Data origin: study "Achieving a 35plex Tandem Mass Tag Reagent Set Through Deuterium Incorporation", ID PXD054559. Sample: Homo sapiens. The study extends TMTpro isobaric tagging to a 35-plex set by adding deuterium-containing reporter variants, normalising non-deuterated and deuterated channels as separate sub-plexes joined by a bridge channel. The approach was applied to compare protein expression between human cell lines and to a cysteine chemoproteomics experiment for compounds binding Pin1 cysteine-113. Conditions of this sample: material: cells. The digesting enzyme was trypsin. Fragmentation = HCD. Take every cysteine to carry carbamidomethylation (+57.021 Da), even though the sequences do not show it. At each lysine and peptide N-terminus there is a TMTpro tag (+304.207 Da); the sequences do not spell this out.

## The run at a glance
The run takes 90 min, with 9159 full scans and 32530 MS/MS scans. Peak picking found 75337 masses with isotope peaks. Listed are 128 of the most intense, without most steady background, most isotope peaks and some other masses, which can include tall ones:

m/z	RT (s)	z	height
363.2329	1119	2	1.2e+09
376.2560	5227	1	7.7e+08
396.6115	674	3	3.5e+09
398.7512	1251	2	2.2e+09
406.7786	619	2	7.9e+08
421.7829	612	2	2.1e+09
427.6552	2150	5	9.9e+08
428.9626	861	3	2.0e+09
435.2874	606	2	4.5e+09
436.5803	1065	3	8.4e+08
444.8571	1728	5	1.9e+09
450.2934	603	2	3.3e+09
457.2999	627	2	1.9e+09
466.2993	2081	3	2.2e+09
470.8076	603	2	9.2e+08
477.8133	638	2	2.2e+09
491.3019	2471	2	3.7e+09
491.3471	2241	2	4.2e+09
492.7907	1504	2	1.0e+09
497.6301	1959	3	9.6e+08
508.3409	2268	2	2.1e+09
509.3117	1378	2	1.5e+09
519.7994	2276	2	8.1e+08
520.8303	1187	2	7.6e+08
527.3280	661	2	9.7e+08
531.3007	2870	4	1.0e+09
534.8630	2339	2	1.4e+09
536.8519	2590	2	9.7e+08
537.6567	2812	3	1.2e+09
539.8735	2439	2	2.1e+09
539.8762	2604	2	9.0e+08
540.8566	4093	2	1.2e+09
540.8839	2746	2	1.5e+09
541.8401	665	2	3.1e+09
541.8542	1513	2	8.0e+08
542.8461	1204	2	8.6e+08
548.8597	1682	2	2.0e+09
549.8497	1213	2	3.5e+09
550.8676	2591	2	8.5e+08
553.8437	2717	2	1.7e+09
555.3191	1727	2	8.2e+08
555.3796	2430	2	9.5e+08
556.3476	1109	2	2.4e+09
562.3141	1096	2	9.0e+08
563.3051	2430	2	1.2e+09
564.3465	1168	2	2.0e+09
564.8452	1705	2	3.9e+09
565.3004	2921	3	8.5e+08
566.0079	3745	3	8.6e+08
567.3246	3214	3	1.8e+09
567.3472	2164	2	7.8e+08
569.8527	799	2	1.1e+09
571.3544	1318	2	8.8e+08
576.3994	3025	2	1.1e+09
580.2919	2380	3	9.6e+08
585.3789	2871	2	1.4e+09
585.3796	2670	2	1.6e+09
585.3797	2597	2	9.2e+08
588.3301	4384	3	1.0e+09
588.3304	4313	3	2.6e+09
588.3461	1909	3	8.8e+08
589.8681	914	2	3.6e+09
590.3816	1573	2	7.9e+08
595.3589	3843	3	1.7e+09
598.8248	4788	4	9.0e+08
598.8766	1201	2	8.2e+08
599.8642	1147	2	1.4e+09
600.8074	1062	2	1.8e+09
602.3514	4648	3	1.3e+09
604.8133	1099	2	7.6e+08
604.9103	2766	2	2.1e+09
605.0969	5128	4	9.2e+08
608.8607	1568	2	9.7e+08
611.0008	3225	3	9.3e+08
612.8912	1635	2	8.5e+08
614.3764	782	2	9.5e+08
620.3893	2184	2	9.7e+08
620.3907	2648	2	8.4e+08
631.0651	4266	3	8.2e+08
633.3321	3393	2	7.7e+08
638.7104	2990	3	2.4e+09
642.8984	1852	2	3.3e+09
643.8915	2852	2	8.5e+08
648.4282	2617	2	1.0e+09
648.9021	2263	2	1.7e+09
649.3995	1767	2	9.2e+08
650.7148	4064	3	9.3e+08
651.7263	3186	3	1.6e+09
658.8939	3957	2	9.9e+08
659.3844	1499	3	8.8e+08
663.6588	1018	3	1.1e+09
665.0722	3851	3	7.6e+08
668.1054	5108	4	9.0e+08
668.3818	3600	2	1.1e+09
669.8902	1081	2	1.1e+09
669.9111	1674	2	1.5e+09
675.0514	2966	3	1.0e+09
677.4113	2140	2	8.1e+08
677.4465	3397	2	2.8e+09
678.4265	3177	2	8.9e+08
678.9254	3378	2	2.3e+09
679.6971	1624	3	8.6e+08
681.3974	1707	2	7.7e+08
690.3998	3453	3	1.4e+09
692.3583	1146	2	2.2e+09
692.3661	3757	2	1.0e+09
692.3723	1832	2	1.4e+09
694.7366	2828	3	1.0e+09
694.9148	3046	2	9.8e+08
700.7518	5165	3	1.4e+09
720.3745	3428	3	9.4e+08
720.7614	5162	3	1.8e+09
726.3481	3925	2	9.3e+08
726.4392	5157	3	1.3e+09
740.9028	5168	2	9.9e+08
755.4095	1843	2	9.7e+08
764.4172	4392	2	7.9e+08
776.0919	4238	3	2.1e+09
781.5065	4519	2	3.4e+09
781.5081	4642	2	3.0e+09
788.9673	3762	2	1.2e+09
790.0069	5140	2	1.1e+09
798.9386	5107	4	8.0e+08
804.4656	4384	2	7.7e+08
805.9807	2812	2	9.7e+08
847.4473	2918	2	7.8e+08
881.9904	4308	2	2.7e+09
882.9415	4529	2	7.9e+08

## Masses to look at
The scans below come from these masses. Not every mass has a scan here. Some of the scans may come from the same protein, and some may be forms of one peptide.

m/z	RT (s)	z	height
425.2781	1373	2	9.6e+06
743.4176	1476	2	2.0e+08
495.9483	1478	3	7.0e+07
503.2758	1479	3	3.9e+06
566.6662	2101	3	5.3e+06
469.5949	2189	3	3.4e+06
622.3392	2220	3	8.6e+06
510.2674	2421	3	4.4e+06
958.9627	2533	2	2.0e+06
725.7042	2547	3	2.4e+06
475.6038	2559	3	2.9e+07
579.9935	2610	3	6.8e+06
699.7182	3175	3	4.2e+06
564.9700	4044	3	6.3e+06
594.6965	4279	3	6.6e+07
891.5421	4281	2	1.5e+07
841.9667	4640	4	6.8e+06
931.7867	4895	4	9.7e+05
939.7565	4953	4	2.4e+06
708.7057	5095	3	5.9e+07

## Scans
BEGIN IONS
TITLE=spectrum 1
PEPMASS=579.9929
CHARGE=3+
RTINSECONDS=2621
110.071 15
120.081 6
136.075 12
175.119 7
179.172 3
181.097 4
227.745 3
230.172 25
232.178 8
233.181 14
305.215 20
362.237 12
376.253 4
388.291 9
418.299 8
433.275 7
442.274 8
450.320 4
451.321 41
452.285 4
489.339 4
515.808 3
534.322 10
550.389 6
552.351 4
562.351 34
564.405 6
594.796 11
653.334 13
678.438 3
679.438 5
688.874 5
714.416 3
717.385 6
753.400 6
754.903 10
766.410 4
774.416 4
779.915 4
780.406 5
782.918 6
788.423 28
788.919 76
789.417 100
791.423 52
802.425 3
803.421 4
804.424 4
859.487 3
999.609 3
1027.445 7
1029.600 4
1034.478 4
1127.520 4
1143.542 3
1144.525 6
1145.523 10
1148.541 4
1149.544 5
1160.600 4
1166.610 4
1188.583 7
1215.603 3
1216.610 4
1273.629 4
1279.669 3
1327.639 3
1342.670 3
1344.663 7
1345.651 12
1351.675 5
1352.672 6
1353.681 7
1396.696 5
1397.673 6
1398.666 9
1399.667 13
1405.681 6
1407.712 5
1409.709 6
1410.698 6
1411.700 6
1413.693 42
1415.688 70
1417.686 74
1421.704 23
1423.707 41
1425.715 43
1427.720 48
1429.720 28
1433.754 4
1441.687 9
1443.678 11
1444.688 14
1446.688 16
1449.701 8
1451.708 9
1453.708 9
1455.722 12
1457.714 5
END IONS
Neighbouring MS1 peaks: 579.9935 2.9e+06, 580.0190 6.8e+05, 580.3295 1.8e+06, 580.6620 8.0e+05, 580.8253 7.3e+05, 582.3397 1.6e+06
Likeliest peptide: GPSYGLSAEVK, carrying a sodium ion in place of a proton (+21.982 Da) at an undetermined site
Probability: 40%
Source protein: Calponin-3 (CNN3, Q15417) (or a close relative), if the peptide is right
Ion assignments: [(136.08, "imm(Y)"), (305.22, "whole tag"), (362.24, "b1"), (451.32, "y1"), (550.39, "y2"), (688.87, "y10^2"), (766.41, "b5"), (859.49, "y5"), (1029.60, "y7"), (1160.60, "a9"), (1188.58, "b9"), (1279.67, "y9")]

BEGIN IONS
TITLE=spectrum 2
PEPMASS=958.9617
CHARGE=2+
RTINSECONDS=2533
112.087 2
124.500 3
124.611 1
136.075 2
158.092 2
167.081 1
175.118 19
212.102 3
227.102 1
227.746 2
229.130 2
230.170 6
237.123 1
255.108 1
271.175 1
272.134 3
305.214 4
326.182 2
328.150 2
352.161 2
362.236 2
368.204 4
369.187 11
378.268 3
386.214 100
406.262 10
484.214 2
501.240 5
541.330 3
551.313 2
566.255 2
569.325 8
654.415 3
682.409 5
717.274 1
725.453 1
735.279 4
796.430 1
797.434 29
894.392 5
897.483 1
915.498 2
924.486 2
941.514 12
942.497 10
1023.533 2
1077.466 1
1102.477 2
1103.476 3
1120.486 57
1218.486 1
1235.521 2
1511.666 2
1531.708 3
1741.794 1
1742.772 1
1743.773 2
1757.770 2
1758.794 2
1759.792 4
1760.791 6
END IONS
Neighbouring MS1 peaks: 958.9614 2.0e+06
Likeliest peptide: TYIDPETYEDPNR
Probability: 99%
Source protein: Ephrin type-A receptor 7 (EPHA7, Q15375)
Ion assignments: [(112.09, "imm(R-17)"), (136.08, "imm(Y)"), (158.09, "y1-17"), (175.12, "y1"), (212.10, "internal PN"), (227.10, "internal PE"), (272.13, "y2-17"), (305.21, "whole tag"), (328.15, "internal PET"), (368.20, "y3-18"), (369.19, "y3-17"), (378.27, "a1"), (386.21, "y3"), (406.26, "b1"), (484.21, "y4-17"), (501.24, "y4"), (541.33, "a2"), (551.31, "b2-18"), (569.33, "b2"), (654.42, "a3"), (682.41, "b3"), (735.28, "internal PETYED"), (797.43, "b4"), (894.39, "y7"), (1023.53, "b6"), (1102.48, "y9-18"), (1120.49, "y9"), (1218.49, "y10-17"), (1235.52, "y10"), (1511.67, "y12"), (1531.71, "b10")]

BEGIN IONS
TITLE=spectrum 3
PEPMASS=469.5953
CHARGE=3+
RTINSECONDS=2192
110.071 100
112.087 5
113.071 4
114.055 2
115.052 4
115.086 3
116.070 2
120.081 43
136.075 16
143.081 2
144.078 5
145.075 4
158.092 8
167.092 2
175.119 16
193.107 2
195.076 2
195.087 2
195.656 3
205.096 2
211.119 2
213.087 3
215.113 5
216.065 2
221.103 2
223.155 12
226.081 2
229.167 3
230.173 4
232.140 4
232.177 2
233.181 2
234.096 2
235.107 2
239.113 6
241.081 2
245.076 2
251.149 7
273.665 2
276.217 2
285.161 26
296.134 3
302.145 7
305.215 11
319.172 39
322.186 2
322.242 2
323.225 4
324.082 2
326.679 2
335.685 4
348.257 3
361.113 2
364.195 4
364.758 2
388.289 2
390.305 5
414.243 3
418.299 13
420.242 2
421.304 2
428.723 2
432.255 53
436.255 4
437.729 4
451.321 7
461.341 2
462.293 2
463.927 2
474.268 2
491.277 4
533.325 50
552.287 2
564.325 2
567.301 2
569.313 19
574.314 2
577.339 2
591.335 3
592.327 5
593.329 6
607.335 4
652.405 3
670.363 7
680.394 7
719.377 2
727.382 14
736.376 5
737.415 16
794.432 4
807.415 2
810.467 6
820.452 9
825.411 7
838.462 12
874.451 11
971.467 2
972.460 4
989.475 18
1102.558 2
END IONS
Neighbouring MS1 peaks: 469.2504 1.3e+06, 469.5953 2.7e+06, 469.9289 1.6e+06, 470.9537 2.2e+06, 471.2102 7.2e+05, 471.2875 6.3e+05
Likeliest peptide: IDFGTHISGR
Probability: 99%
Source protein: Methionine aminopeptidase 2 (METAP2, P50579)
Ion assignments: [(110.07, "imm(H)"), (112.09, "imm(R-17)"), (120.08, "imm(F)"), (158.09, "y1-17"), (175.12, "y1"), (205.10, "internal FG"), (211.12, "internal TH-28"), (215.11, "y2-17"), (221.10, "internal TH-18"), (223.16, "internal HI-28"), (232.14, "y2"), (239.11, "internal TH"), (251.15, "internal HI"), (285.16, "y5^2"), (296.13, "internal GTH"), (302.15, "y3-17"), (305.22, "whole tag"), (319.17, "y3"), (326.68, "y6-18^2"), (335.69, "y6^2"), (364.20, "y7^2"), (390.31, "a1"), (414.24, "y4-18"), (418.30, "b1"), (428.72, "y8-18^2"), (432.26, "y4"), (437.73, "y8^2"), (533.33, "b2"), (552.29, "y5-17"), (569.31, "y5"), (670.36, "y6"), (680.39, "b3"), (727.38, "y7"), (737.42, "b4"), (810.47, "a5"), (820.45, "b5-18"), (838.46, "b5"), (874.45, "y8"), (971.47, "y9-18"), (972.46, "y9-17"), (989.48, "y9")]

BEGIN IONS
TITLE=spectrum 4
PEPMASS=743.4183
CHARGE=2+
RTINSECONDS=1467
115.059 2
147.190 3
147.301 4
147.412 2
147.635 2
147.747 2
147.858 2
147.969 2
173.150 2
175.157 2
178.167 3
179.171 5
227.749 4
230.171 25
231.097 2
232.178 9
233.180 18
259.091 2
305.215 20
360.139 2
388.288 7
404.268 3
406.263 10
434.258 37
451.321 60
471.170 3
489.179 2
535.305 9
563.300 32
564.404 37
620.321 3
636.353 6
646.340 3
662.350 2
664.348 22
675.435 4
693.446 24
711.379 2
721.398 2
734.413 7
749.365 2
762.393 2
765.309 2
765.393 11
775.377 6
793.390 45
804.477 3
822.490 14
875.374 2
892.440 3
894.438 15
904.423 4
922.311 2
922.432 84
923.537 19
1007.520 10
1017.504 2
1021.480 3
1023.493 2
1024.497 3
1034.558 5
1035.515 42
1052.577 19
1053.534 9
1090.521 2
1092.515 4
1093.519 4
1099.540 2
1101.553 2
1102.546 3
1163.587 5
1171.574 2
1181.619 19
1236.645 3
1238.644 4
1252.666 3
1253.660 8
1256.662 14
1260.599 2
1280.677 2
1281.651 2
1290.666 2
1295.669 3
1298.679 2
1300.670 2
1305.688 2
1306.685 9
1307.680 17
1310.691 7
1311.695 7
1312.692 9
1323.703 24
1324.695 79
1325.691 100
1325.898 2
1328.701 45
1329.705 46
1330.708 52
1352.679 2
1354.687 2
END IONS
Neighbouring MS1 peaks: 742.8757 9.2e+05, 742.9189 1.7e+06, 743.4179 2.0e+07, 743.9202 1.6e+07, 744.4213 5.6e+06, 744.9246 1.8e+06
Likeliest peptide: EETEELK
Probability: 99%
Source protein: X-ray repair cross-complementing protein 6 (XRCC6, P12956)
Ion assignments: [(231.10, "internal ET"), (259.09, "internal EE"), (305.22, "whole tag"), (360.14, "internal ETE"), (406.26, "a1"), (434.26, "b1"), (451.32, "y1"), (489.18, "internal ETEE"), (535.31, "a2"), (563.30, "b2"), (564.40, "y2"), (636.35, "a3"), (646.34, "b3-18"), (664.35, "b3"), (675.44, "y3-18"), (693.45, "y3"), (734.41, "precursor-18^2"), (765.39, "a4"), (775.38, "b4-18"), (793.39, "b4"), (804.48, "y4-18"), (822.49, "y4"), (894.44, "a5"), (904.42, "b5-18"), (922.43, "b5"), (923.54, "y5"), (1007.52, "a6"), (1017.50, "b6-18"), (1035.52, "b6"), (1052.58, "y6")]

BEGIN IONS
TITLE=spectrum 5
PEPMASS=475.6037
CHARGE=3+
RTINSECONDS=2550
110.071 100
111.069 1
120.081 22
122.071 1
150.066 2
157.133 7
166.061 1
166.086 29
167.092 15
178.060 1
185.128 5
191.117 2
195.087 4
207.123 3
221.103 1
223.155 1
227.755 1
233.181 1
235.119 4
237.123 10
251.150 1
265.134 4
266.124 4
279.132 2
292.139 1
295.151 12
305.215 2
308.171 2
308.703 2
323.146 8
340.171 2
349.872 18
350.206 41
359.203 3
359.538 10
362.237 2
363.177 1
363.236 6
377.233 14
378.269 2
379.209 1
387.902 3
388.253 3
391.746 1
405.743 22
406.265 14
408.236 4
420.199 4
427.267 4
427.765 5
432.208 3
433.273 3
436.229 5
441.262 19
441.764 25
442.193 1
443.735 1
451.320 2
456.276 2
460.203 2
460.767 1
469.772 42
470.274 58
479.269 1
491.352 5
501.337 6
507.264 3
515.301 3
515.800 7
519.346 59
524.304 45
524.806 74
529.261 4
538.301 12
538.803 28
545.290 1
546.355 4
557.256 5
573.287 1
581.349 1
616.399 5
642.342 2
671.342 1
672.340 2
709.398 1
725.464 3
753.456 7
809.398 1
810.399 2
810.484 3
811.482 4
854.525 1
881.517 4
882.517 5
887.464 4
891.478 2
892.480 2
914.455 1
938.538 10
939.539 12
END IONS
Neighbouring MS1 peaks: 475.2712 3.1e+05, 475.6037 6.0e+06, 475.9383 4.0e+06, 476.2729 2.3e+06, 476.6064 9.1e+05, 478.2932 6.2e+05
Likeliest peptide: TLPHGAGHLAF
Probability: 99%
Source protein: WD repeat-containing protein 46 (WDR46, O15213)
Ion assignments: [(110.07, "imm(H)"), (120.08, "imm(F)"), (157.13, "internal LA-28"), (166.09, "y1"), (167.09, "internal HG-28"), (185.13, "internal LA"), (195.09, "internal HG"), (207.12, "internal PH-28"), (223.16, "internal HL-28"), (235.12, "internal PH"), (237.12, "y2"), (251.15, "internal HL"), (266.12, "internal HGA"), (292.14, "internal PHG"), (305.22, "whole tag"), (308.17, "internal GHL"), (323.15, "internal HGAG"), (350.21, "y3"), (363.18, "internal PHGA"), (377.23, "b4^2"), (378.27, "a1"), (379.21, "internal AGHL"), (405.74, "b5^2"), (406.27, "b1"), (420.20, "internal PHGAG"), (441.26, "b6^2"), (460.77, "b7-18^2"), (469.77, "b7^2"), (491.35, "a2"), (501.34, "b2-18"), (519.35, "b2"), (538.30, "b8^2"), (557.26, "internal PHGAGH"), (616.40, "b3"), (672.34, "y7"), (725.46, "a4"), (753.46, "b4"), (809.40, "y8"), (810.48, "b5"), (881.52, "b6"), (938.54, "b7")]

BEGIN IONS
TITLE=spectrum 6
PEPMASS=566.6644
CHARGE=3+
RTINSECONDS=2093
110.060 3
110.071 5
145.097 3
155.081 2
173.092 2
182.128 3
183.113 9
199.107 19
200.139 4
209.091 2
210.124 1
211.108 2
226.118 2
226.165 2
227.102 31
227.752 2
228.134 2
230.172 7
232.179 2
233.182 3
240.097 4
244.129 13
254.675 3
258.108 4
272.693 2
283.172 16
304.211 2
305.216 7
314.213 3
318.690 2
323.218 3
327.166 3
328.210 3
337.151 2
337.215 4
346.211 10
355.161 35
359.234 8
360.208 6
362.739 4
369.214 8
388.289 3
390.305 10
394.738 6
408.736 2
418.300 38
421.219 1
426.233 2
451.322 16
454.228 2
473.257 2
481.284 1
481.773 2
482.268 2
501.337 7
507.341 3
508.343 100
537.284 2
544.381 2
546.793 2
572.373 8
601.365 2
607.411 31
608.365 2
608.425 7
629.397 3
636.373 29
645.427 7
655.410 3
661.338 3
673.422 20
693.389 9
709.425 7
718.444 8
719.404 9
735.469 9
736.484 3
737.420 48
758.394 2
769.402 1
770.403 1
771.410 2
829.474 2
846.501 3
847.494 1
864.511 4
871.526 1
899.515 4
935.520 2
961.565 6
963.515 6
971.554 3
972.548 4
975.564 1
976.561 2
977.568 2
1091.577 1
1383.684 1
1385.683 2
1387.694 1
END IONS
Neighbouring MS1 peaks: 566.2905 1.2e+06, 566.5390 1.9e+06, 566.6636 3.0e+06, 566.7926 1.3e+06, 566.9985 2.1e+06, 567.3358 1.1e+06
Likeliest peptide: IM(ox)ATPEQVGK
Probability: 99%
Source protein: X-ray repair cross-complementing protein 6 (XRCC6, P12956)
Ion assignments: [(145.10, "internal AT-28"), (155.08, "internal AT-18"), (173.09, "internal AT"), (199.11, "internal TP"), (200.14, "internal QV-28"), (209.09, "internal PE-18"), (226.17, "y1^2"), (227.10, "internal PE"), (228.13, "internal QV"), (240.10, "internal EQ-18"), (254.68, "y2^2"), (258.11, "internal EQ"), (304.21, "y3^2"), (305.22, "whole tag"), (337.15, "internal PEQ-18"), (355.16, "internal PEQ"), (390.31, "a1"), (418.30, "b1"), (451.32, "y1"), (454.23, "internal PEQV"), (481.28, "y6^2"), (501.34, "b2-64"), (508.34, "y2"), (572.37, "b3-64"), (607.41, "y3"), (636.37, "b3"), (673.42, "b4-64"), (709.43, "a4"), (718.44, "y4-17"), (719.40, "b4-18"), (735.47, "y4"), (737.42, "b4"), (846.50, "y5-18"), (847.49, "y5-17"), (864.51, "y5"), (899.52, "b6-64"), (935.52, "a6"), (961.57, "y6"), (963.52, "b6"), (1091.58, "b7")]

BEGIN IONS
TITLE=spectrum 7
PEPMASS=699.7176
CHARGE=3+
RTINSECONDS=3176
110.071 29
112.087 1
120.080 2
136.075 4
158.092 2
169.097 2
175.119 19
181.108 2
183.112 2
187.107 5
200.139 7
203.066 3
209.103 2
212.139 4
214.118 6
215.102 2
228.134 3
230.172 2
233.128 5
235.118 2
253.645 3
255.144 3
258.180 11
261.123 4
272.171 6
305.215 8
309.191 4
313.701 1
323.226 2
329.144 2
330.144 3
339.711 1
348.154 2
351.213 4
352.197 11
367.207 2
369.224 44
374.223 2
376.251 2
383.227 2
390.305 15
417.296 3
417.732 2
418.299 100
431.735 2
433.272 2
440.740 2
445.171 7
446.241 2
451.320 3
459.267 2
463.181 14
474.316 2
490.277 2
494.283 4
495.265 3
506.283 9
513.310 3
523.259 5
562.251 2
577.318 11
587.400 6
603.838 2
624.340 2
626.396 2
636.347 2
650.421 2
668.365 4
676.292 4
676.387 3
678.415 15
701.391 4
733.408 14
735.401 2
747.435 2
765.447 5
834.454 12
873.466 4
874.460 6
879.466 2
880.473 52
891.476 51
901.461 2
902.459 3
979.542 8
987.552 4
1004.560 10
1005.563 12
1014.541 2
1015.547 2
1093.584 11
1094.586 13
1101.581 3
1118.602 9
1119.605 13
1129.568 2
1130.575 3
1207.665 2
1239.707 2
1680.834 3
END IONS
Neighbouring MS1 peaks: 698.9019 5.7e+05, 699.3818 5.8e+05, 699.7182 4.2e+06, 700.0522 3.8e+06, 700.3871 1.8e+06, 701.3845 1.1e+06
Likeliest peptide: IPYSDVNIGTGVAHPPR
Probability: 99%
Source protein: Endoplasmic reticulum mannosyl-oligosaccharide 1,2-alpha-mannosidase (MAN1B1, Q9UKM7)
Ion assignments: [(110.07, "imm(H)"), (112.09, "imm(R-17)"), (136.08, "imm(Y)"), (158.09, "y1-17"), (175.12, "y1"), (181.11, "internal AH-28"), (187.11, "internal DV-28"), (200.14, "internal NI-28"), (203.07, "internal SD"), (209.10, "internal AH"), (214.12, "internal VN"), (215.10, "internal DV"), (228.13, "internal NI"), (233.13, "internal PY-28"), (235.12, "internal HP"), (253.65, "y4^2"), (255.14, "y2-17"), (261.12, "internal PY"), (272.17, "y2"), (305.22, "whole tag"), (329.14, "internal DVN"), (330.14, "internal PYS-18"), (348.15, "internal PYS"), (351.21, "y3-18"), (352.20, "y3-17"), (367.21, "y7^2"), (369.22, "y3"), (390.31, "a1"), (417.73, "y8^2"), (418.30, "b1"), (446.24, "y9^2"), (463.18, "internal PYSD"), (506.28, "y4"), (562.25, "internal PYSDV"), (577.32, "y5"), (650.42, "a3"), (676.29, "internal PYSDVN"), (676.39, "y6"), (678.42, "b3"), (733.41, "y7"), (747.44, "b4-18"), (765.45, "b4"), (834.45, "y8"), (873.47, "y9-18"), (874.46, "y9-17"), (880.47, "b5"), (891.48, "y9"), (979.54, "b6"), (1004.56, "y10"), (1005.56, "y10 M+1"), (1093.58, "b7"), (1094.59, "b7 M+1"), (1101.58, "y11-17"), (1118.60, "y11")]

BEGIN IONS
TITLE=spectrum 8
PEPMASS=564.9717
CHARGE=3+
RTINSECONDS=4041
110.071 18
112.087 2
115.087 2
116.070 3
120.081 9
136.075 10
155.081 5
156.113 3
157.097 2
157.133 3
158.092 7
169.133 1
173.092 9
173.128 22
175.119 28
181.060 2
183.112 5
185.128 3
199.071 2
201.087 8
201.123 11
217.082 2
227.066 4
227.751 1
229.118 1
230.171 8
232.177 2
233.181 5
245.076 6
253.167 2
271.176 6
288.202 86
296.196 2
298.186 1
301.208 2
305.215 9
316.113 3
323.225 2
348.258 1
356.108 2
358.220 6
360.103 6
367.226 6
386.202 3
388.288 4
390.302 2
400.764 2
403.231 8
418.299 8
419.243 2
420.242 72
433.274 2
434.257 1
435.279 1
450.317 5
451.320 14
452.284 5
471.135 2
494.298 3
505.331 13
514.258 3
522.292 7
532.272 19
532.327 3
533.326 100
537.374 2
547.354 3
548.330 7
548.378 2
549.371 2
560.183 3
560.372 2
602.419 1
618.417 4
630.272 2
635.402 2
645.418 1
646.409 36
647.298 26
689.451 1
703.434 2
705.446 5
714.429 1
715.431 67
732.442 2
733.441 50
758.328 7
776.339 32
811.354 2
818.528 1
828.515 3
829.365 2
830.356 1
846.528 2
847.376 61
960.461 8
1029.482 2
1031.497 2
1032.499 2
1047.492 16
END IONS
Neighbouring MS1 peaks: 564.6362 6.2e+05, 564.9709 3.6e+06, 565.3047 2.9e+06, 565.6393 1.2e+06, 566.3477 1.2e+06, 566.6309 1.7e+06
Likeliest peptide: DIISIAEDEDLR
Probability: 99%
Source protein: X-ray repair cross-complementing protein 6 (XRCC6, P12956)
Ion assignments: [(112.09, "imm(R-17)"), (157.13, "internal IA-28"), (158.09, "y1-17"), (173.09, "internal AE-28"), (173.13, "internal IS-28"), (175.12, "y1"), (183.11, "internal IS-18"), (185.13, "internal IA"), (201.09, "internal AE"), (201.12, "internal IS"), (217.08, "internal ED-28"), (227.07, "internal ED-18"), (229.12, "internal DL"), (245.08, "internal ED"), (271.18, "y2-17"), (288.20, "y2"), (305.22, "whole tag"), (316.11, "internal AED"), (360.10, "internal DED"), (386.20, "y3-17"), (403.23, "y3"), (420.24, "b1"), (505.33, "a2"), (514.26, "y4-18"), (532.27, "y4"), (533.33, "b2"), (618.42, "a3"), (630.27, "y5-17"), (646.41, "b3"), (647.30, "y5"), (705.45, "a4"), (715.43, "b4-18"), (733.44, "b4"), (758.33, "y6-18"), (776.34, "y6"), (818.53, "a5"), (828.52, "b5-18"), (829.37, "y7-18"), (830.36, "y7-17"), (846.53, "b5"), (847.38, "y7"), (960.46, "y8"), (1029.48, "y9-18"), (1047.49, "y9")]

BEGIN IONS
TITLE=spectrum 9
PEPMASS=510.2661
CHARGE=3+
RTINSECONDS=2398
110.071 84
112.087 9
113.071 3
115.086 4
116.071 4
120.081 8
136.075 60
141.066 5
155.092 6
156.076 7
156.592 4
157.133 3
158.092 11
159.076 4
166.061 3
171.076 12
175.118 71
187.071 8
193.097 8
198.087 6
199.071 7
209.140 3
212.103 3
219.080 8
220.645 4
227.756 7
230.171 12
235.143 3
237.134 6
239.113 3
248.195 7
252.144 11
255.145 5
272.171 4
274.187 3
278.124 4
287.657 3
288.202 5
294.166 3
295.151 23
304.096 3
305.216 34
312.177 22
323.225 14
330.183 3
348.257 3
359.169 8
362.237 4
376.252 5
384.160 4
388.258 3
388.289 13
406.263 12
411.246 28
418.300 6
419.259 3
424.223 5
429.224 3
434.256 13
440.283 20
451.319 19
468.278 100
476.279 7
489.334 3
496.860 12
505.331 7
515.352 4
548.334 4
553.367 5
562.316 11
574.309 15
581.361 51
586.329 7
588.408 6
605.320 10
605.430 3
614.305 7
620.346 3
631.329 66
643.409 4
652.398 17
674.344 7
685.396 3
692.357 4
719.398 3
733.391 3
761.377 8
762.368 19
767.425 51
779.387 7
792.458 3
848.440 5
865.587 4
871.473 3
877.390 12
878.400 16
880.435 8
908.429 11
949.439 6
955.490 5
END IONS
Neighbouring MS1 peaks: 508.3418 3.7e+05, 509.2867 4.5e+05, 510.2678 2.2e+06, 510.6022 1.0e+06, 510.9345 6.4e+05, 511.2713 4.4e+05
Likeliest peptide: YLADMGYVHR
Probability: 99%
Source protein: Ephrin type-A receptor 7 (EPHA7, Q15375)
Ion assignments: [(110.07, "imm(H)"), (112.09, "imm(R-17)"), (136.08, "imm(Y)"), (156.59, "y2^2"), (158.09, "y1-17"), (159.08, "internal AD-28"), (175.12, "y1"), (187.07, "internal AD"), (209.14, "internal VH-28"), (237.13, "internal VH"), (287.66, "y4^2"), (294.17, "y2-18"), (295.15, "y2-17"), (304.10, "internal DMG"), (305.22, "whole tag"), (312.18, "y2"), (411.25, "y3"), (440.28, "a1"), (468.28, "b1"), (553.37, "a2"), (574.31, "y4"), (581.36, "b2"), (614.31, "y5-17"), (631.33, "y5"), (652.40, "b3"), (762.37, "y6"), (767.43, "b4"), (877.39, "y7"), (955.49, "b6")]

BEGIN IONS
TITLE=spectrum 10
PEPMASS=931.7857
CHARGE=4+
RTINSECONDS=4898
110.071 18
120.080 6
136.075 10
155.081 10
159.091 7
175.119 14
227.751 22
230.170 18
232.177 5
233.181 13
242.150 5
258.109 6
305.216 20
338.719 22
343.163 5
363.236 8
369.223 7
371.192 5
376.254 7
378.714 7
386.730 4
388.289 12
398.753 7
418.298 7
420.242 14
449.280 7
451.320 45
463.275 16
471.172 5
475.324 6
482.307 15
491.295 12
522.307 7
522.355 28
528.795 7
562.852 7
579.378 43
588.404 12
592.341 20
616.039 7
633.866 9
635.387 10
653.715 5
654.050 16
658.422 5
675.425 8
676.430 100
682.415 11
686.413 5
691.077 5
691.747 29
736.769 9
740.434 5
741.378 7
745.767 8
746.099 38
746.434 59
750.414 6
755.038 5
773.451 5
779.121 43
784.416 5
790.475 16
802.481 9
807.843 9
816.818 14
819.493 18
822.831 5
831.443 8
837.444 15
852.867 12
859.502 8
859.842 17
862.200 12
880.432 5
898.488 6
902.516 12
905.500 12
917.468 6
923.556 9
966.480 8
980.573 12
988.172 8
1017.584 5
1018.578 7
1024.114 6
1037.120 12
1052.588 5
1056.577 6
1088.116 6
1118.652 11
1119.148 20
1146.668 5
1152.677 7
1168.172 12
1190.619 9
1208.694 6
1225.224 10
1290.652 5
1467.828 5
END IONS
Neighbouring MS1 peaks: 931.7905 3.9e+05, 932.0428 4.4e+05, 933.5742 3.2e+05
Likeliest peptide: DKNSVNFKNIYVLQELDNPGAK isolated at M+1
Probability: 95%
Source protein: X-ray repair cross-complementing protein 6 (XRCC6, P12956)
Ion assignments: [(120.08, "imm(F)"), (136.08, "imm(Y)"), (155.08, "internal PG"), (242.15, "internal LQ"), (258.11, "internal QE"), (305.22, "whole tag"), (338.72, "y4^2"), (343.16, "internal LDN"), (371.19, "internal LQE"), (420.24, "b1"), (451.32, "y1"), (522.36, "y2"), (579.38, "y3"), (616.04, "b8^3"), (633.87, "b6^2"), (654.05, "b9^3"), (658.42, "y4-18"), (676.43, "y4"), (691.75, "b10^3"), (746.10, "b11^3"), (746.43, "b11^3 M+1"), (773.45, "y5-17"), (779.12, "b12^3"), (790.48, "y5"), (816.82, "b13^3"), (859.50, "b14^3"), (859.84, "b14^3 M+1"), (902.52, "b15^3"), (905.50, "y6"), (923.56, "b8^2"), (980.57, "b9^2"), (1018.58, "y7"), (1037.12, "b10^2"), (1118.65, "b11^2"), (1119.15, "b11^2 M+1"), (1146.67, "y15-18^2"), (1152.68, "b5"), (1168.17, "b12^2")]

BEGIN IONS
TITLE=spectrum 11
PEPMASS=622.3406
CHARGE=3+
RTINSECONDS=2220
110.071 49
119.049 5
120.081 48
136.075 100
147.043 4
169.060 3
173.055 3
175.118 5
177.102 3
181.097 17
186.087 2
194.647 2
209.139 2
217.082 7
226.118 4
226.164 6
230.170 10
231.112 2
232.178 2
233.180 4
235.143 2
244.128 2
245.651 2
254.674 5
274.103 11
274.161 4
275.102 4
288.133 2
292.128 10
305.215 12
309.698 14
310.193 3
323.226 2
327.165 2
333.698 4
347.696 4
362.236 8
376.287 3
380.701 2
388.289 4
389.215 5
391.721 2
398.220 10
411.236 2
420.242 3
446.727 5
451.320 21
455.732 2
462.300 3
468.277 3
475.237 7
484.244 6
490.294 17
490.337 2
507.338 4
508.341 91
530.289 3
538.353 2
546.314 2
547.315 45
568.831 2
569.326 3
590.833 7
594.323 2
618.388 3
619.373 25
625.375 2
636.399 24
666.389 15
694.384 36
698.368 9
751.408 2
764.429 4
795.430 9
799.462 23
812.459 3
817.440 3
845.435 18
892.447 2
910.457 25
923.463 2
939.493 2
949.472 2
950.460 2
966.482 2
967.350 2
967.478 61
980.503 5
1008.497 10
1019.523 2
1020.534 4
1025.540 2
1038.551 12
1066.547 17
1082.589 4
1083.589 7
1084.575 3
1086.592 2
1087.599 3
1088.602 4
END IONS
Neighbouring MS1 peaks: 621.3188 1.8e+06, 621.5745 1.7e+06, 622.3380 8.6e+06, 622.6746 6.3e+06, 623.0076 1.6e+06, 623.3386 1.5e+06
Likeliest peptide: GQGFTDGVYQGK
Probability: 99%
Source protein: Ubiquitin carboxyl-terminal hydrolase CYLD (CYLD, Q9NQC7)
Ion assignments: [(120.08, "imm(F)"), (136.08, "imm(Y)"), (173.06, "internal DG"), (186.09, "internal QG"), (217.08, "internal TD"), (226.16, "y1^2"), (254.67, "y2^2"), (274.10, "internal TDG"), (292.13, "internal YQ"), (305.22, "whole tag"), (310.19, "y3-17^2"), (362.24, "b1"), (391.72, "y4-17^2"), (451.32, "y1"), (462.30, "a2"), (490.29, "b2"), (508.34, "y2"), (530.29, "b3-17"), (547.32, "b3"), (618.39, "y3-18"), (619.37, "y3-17"), (636.40, "y3"), (666.39, "a4"), (694.38, "b4"), (795.43, "b5"), (799.46, "y4"), (892.45, "b6-18"), (910.46, "b6"), (949.47, "b7-18"), (950.46, "b7-17"), (967.48, "b7"), (1038.55, "a8"), (1066.55, "b8")]

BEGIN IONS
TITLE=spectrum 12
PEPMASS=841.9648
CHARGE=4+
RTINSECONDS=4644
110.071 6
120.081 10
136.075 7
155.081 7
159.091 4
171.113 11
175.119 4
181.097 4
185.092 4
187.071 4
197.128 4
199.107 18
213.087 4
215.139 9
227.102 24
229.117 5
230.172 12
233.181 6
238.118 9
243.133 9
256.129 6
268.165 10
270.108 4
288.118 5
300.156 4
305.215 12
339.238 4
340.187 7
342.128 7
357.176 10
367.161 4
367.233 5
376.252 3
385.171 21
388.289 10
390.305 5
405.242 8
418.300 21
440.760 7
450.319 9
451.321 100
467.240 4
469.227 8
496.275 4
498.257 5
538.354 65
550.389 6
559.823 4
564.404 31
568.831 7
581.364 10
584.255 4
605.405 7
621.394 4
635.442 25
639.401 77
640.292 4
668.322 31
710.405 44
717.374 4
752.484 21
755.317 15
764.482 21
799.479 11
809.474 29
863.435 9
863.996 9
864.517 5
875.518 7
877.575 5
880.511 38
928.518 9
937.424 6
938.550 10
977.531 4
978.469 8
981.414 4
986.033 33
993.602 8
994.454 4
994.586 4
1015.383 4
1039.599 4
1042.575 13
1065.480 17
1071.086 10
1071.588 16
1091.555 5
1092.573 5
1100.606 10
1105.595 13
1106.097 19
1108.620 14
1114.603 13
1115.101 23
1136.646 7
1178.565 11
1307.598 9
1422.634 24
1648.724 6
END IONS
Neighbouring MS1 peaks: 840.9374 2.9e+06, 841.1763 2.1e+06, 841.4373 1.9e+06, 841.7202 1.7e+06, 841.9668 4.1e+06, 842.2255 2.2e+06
Likeliest peptide: LYEVAIDGKEEDLGSPTGELTSK isolated at M+1
Probability: 99%
Source protein: Nonsense-mediated mRNA decay factor SMG8 (SMG8, Q8ND04)
Ion assignments: [(136.08, "imm(Y)"), (171.11, "internal VA"), (181.10, "internal PT-18"), (185.09, "internal SP"), (187.07, "internal GE"), (197.13, "internal LT-18"), (199.11, "internal PT"), (215.14, "internal LT"), (229.12, "internal EV"), (238.12, "internal PTG-18"), (243.13, "internal EL"), (256.13, "internal PTG"), (270.11, "internal TGE-18"), (288.12, "internal TGE"), (300.16, "internal EVA"), (305.22, "whole tag"), (357.18, "internal AIDG"), (385.17, "internal PTGE"), (390.31, "a1"), (418.30, "b1"), (451.32, "y1"), (498.26, "internal PTGEL"), (538.35, "y2"), (559.82, "y8-18^2"), (568.83, "y8^2"), (581.36, "b2"), (621.39, "y3-18"), (639.40, "y3"), (710.41, "b3"), (752.48, "y4"), (799.48, "b9^2"), (809.47, "b4"), (864.00, "b10^2"), (880.51, "b5"), (928.52, "b11^2"), (938.55, "y6"), (986.03, "b12^2"), (993.60, "b6"), (1039.60, "y7"), (1042.58, "b13^2"), (1071.09, "b14^2"), (1071.59, "b14^2 M+1"), (1105.60, "b15-18^2"), (1106.10, "b15-17^2"), (1108.62, "b7"), (1114.60, "b15^2"), (1115.10, "b15^2 M+1"), (1136.65, "y8")]

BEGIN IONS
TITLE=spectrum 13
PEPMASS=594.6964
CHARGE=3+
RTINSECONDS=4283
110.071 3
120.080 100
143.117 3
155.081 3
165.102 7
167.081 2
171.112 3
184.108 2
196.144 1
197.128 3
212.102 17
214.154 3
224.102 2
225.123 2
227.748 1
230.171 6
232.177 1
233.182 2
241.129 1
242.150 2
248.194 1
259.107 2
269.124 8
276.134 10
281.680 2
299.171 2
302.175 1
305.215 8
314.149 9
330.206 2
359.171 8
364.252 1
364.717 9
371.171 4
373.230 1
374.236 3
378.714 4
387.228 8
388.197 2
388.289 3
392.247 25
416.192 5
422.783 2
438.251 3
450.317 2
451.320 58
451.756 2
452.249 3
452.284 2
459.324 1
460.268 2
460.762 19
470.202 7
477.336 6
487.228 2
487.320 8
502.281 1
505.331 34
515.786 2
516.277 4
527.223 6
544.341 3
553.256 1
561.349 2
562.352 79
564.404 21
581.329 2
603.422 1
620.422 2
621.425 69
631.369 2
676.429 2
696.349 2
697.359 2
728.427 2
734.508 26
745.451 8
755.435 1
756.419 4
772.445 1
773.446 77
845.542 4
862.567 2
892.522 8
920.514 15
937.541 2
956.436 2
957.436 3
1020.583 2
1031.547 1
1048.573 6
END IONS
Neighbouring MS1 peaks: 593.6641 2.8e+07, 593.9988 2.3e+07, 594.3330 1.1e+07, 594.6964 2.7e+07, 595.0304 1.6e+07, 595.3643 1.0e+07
Likeliest peptide: SIGPNFQLGLK
Probability: 99%
Source protein: Calponin-3 (CNN3, Q15417)
Ion assignments: [(120.08, "imm(F)"), (143.12, "internal IG-28"), (155.08, "internal GP"), (171.11, "internal IG"), (184.11, "internal PN-28"), (212.10, "internal PN"), (214.15, "internal QL-28"), (242.15, "internal QL"), (269.12, "internal GPN"), (276.13, "internal FQ"), (299.17, "internal QLG"), (305.22, "whole tag"), (359.17, "internal PNF"), (364.25, "a1"), (392.25, "b1"), (416.19, "internal GPNF"), (451.32, "y1"), (477.34, "a2"), (487.23, "internal PNFQ"), (487.32, "b2-18"), (505.33, "b2"), (544.34, "b3-18"), (562.35, "b3"), (564.40, "y2"), (621.43, "y3"), (734.51, "y4"), (745.45, "a5"), (755.44, "b5-18"), (756.42, "b5-17"), (773.45, "b5"), (845.54, "y5-17"), (862.57, "y5"), (892.52, "a6"), (920.51, "b6"), (1020.58, "a7"), (1031.55, "b7-17"), (1048.57, "b7")]

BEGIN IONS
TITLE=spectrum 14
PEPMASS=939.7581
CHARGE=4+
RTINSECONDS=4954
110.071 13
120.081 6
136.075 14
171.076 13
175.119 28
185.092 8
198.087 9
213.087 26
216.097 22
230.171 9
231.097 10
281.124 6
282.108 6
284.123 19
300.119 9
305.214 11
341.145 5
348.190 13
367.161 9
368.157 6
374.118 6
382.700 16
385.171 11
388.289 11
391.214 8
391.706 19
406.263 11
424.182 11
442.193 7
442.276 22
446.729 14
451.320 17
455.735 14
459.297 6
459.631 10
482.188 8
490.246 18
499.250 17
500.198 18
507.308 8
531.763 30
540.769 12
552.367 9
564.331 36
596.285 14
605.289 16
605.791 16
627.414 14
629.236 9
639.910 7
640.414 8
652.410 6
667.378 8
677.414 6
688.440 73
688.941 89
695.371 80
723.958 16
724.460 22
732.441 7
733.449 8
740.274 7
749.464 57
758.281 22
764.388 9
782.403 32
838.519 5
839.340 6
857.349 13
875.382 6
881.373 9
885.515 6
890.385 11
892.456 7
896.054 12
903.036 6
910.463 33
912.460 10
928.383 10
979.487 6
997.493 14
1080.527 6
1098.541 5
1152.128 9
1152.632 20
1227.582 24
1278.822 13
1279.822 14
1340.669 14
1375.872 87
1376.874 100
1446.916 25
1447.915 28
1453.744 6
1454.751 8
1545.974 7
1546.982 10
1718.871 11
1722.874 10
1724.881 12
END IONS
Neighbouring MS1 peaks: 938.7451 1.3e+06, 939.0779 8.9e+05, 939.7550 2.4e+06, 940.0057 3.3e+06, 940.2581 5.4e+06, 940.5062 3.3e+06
Likeliest peptide: TTGMSQSTELLPDATDEEVAPPKPPLPGIR
Probability: 99%
Source protein: Rap guanine nucleotide exchange factor 1 (RAPGEF1, Q13905)
Ion assignments: [(175.12, "y1"), (284.12, "internal PDA"), (305.21, "whole tag"), (374.12, "internal DEE"), (385.17, "internal PDAT"), (406.26, "b1"), (442.28, "y4"), (459.30, "y10^3"), (500.20, "internal PDATD"), (507.31, "b2"), (564.33, "b3"), (627.41, "internal PPK"), (629.24, "internal PDATDE"), (639.91, "y9^2"), (640.41, "y9^2 M+1"), (652.41, "y6"), (667.38, "a4"), (688.44, "y10^2"), (688.94, "y10^2 M+1"), (695.37, "b4"), (723.96, "y11^2"), (724.46, "y11^2 M+1"), (732.44, "y7-17"), (749.46, "y7"), (764.39, "b5-18"), (782.40, "b5"), (892.46, "b6-18"), (910.46, "b6"), (979.49, "b7-18"), (997.49, "b7"), (1080.53, "b8-18"), (1098.54, "b8"), (1152.13, "y19^2"), (1152.63, "y19^2 M+1"), (1227.58, "b9"), (1278.82, "y9"), (1279.82, "y9 M+1"), (1340.67, "b10"), (1375.87, "y10"), (1376.87, "y10 M+1"), (1446.92, "y11"), (1447.92, "y11 M+1"), (1453.74, "b11"), (1454.75, "b11 M+1"), (1545.97, "y12"), (1546.98, "y12 M+1"), (1718.87, "b14-18")]

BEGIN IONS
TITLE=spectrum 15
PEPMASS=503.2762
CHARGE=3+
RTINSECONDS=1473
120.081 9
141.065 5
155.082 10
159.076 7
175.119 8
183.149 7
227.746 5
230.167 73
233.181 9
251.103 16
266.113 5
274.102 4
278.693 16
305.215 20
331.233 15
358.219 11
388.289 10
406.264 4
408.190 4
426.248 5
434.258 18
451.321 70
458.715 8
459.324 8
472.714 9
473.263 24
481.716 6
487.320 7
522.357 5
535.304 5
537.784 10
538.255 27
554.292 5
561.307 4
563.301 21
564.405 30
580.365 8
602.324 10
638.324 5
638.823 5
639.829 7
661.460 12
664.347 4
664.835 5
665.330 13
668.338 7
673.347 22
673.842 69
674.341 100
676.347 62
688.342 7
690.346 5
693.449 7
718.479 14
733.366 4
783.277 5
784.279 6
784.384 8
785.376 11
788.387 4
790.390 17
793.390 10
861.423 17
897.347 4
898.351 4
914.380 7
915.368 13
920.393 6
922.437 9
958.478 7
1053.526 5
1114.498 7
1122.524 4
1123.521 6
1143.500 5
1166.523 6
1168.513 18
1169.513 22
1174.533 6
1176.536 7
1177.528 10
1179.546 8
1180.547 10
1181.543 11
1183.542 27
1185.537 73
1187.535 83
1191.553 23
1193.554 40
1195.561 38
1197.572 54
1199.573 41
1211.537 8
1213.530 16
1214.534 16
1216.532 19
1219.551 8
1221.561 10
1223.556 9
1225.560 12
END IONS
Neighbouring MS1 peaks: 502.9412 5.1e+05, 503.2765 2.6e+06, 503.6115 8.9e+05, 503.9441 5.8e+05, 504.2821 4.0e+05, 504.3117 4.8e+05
Likeliest peptide: EETEELK with a sodium ion in place of a proton (+21.982 Da); the site is not settled
Probability: 40%
Source protein: X-ray repair cross-complementing protein 6 (XRCC6, P12956), if the peptide is right
Ion assignments: [(305.22, "whole tag"), (358.22, "y3^2"), (406.26, "a1"), (434.26, "b1"), (451.32, "y1"), (473.26, "y5^2"), (535.30, "a2"), (537.78, "y6^2"), (563.30, "b2"), (564.41, "y2"), (664.35, "b3"), (793.39, "b4")]

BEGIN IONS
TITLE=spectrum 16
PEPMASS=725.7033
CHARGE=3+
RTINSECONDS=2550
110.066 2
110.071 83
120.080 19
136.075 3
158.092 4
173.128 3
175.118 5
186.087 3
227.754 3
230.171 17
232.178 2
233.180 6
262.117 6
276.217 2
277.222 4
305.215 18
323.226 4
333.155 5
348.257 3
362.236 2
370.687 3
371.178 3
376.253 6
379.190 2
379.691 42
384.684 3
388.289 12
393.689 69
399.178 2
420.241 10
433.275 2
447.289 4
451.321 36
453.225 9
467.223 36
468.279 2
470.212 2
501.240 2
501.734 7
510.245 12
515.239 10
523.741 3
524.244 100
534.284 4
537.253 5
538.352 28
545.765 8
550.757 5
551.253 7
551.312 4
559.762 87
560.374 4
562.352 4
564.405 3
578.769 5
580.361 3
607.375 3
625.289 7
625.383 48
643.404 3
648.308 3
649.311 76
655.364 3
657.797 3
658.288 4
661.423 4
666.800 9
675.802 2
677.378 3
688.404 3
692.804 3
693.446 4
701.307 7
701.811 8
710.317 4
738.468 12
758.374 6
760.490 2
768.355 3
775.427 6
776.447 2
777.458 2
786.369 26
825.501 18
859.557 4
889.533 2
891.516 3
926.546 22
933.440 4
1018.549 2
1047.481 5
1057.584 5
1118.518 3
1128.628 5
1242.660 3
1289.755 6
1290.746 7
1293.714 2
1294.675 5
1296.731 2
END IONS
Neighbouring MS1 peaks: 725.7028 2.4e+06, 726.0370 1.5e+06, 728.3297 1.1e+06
Likeliest peptide: DNDHFNAMTSLSSK
Probability: 99%
Source protein: Intermembrane lipid transfer protein VPS13A (VPS13A, Q96RL7)
Ion assignments: [(110.07, "imm(H)"), (120.08, "imm(F)"), (158.09, "internal NA-28"), (186.09, "internal NA"), (262.12, "internal FN"), (305.22, "whole tag"), (333.16, "internal FNA"), (384.68, "b4-18^2"), (393.69, "b4^2"), (399.18, "internal HFN"), (420.24, "b1"), (451.32, "y1"), (467.22, "b5^2"), (470.21, "internal HFNA"), (515.24, "b6-18^2"), (524.24, "b6^2"), (534.28, "b2"), (538.35, "y2"), (550.76, "b7-18^2"), (551.25, "b7-17^2"), (559.76, "b7^2"), (607.38, "y3-18"), (625.29, "b8^2"), (625.38, "y3"), (649.31, "b3"), (666.80, "b9-18^2"), (675.80, "b9^2"), (710.32, "b10-18^2"), (738.47, "y4"), (758.37, "a4"), (768.36, "b4-18"), (786.37, "b4"), (825.50, "y5"), (926.55, "y6"), (933.44, "b5"), (1047.48, "b6"), (1057.58, "y7"), (1118.52, "b7"), (1128.63, "y8"), (1242.66, "y9")]

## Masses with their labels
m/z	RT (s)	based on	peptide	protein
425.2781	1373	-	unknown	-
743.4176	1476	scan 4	EETEELK	XRCC6
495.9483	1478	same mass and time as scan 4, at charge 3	EETEELK	XRCC6
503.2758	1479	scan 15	EETEELK, carrying a sodium ion in place of a proton (+21.982 Da) at an undetermined site (only a guess)	XRCC6, if the peptide is right
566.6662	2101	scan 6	IM(ox)ATPEQVGK	XRCC6
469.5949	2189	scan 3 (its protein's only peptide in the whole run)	IDFGTHISGR	METAP2 (rests on one peptide)
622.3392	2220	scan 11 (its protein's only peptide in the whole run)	GQGFTDGVYQGK	CYLD (rests on one peptide)
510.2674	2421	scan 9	YLADMGYVHR	EPHA7
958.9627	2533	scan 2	TYIDPETYEDPNR	EPHA7
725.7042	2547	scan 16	DNDHFNAMTSLSSK	VPS13A
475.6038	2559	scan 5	TLPHGAGHLAF	WDR46
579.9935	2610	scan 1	GPSYGLSAEVK, carrying a sodium ion in place of a proton (+21.982 Da) at an undetermined site (only a guess)	CNN3 (or a close relative), if the peptide is right
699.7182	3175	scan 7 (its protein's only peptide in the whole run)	IPYSDVNIGTGVAHPPR	MAN1B1 (rests on one peptide)
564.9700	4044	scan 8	DIISIAEDEDLR	XRCC6
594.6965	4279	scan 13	SIGPNFQLGLK	CNN3
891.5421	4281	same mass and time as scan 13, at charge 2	SIGPNFQLGLK	CNN3
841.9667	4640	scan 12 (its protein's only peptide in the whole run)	LYEVAIDGKEEDLGSPTGELTSK isolated at M+1	SMG8 (rests on one peptide)
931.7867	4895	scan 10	DKNSVNFKNIYVLQELDNPGAK isolated at M+1	XRCC6
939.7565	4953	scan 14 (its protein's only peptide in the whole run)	TTGMSQSTELLPDATDEEVAPPKPPLPGIR	RAPGEF1 (rests on one peptide)
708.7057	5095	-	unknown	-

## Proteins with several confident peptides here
- Scans 2 and 9: 2 peptides of Ephrin type-A receptor 7 (EPHA7, Q15375). These scans cover residues 607-619 and 748-757 of its 998 residues.
- Scans 4, 6, 8 and 10: 4 peptides of X-ray repair cross-complementing protein 6 (XRCC6, P12956). These scans cover residues 93-114, 219-230, 332-338 and 452-461 of its 609 residues. Scan 15 may belong here too.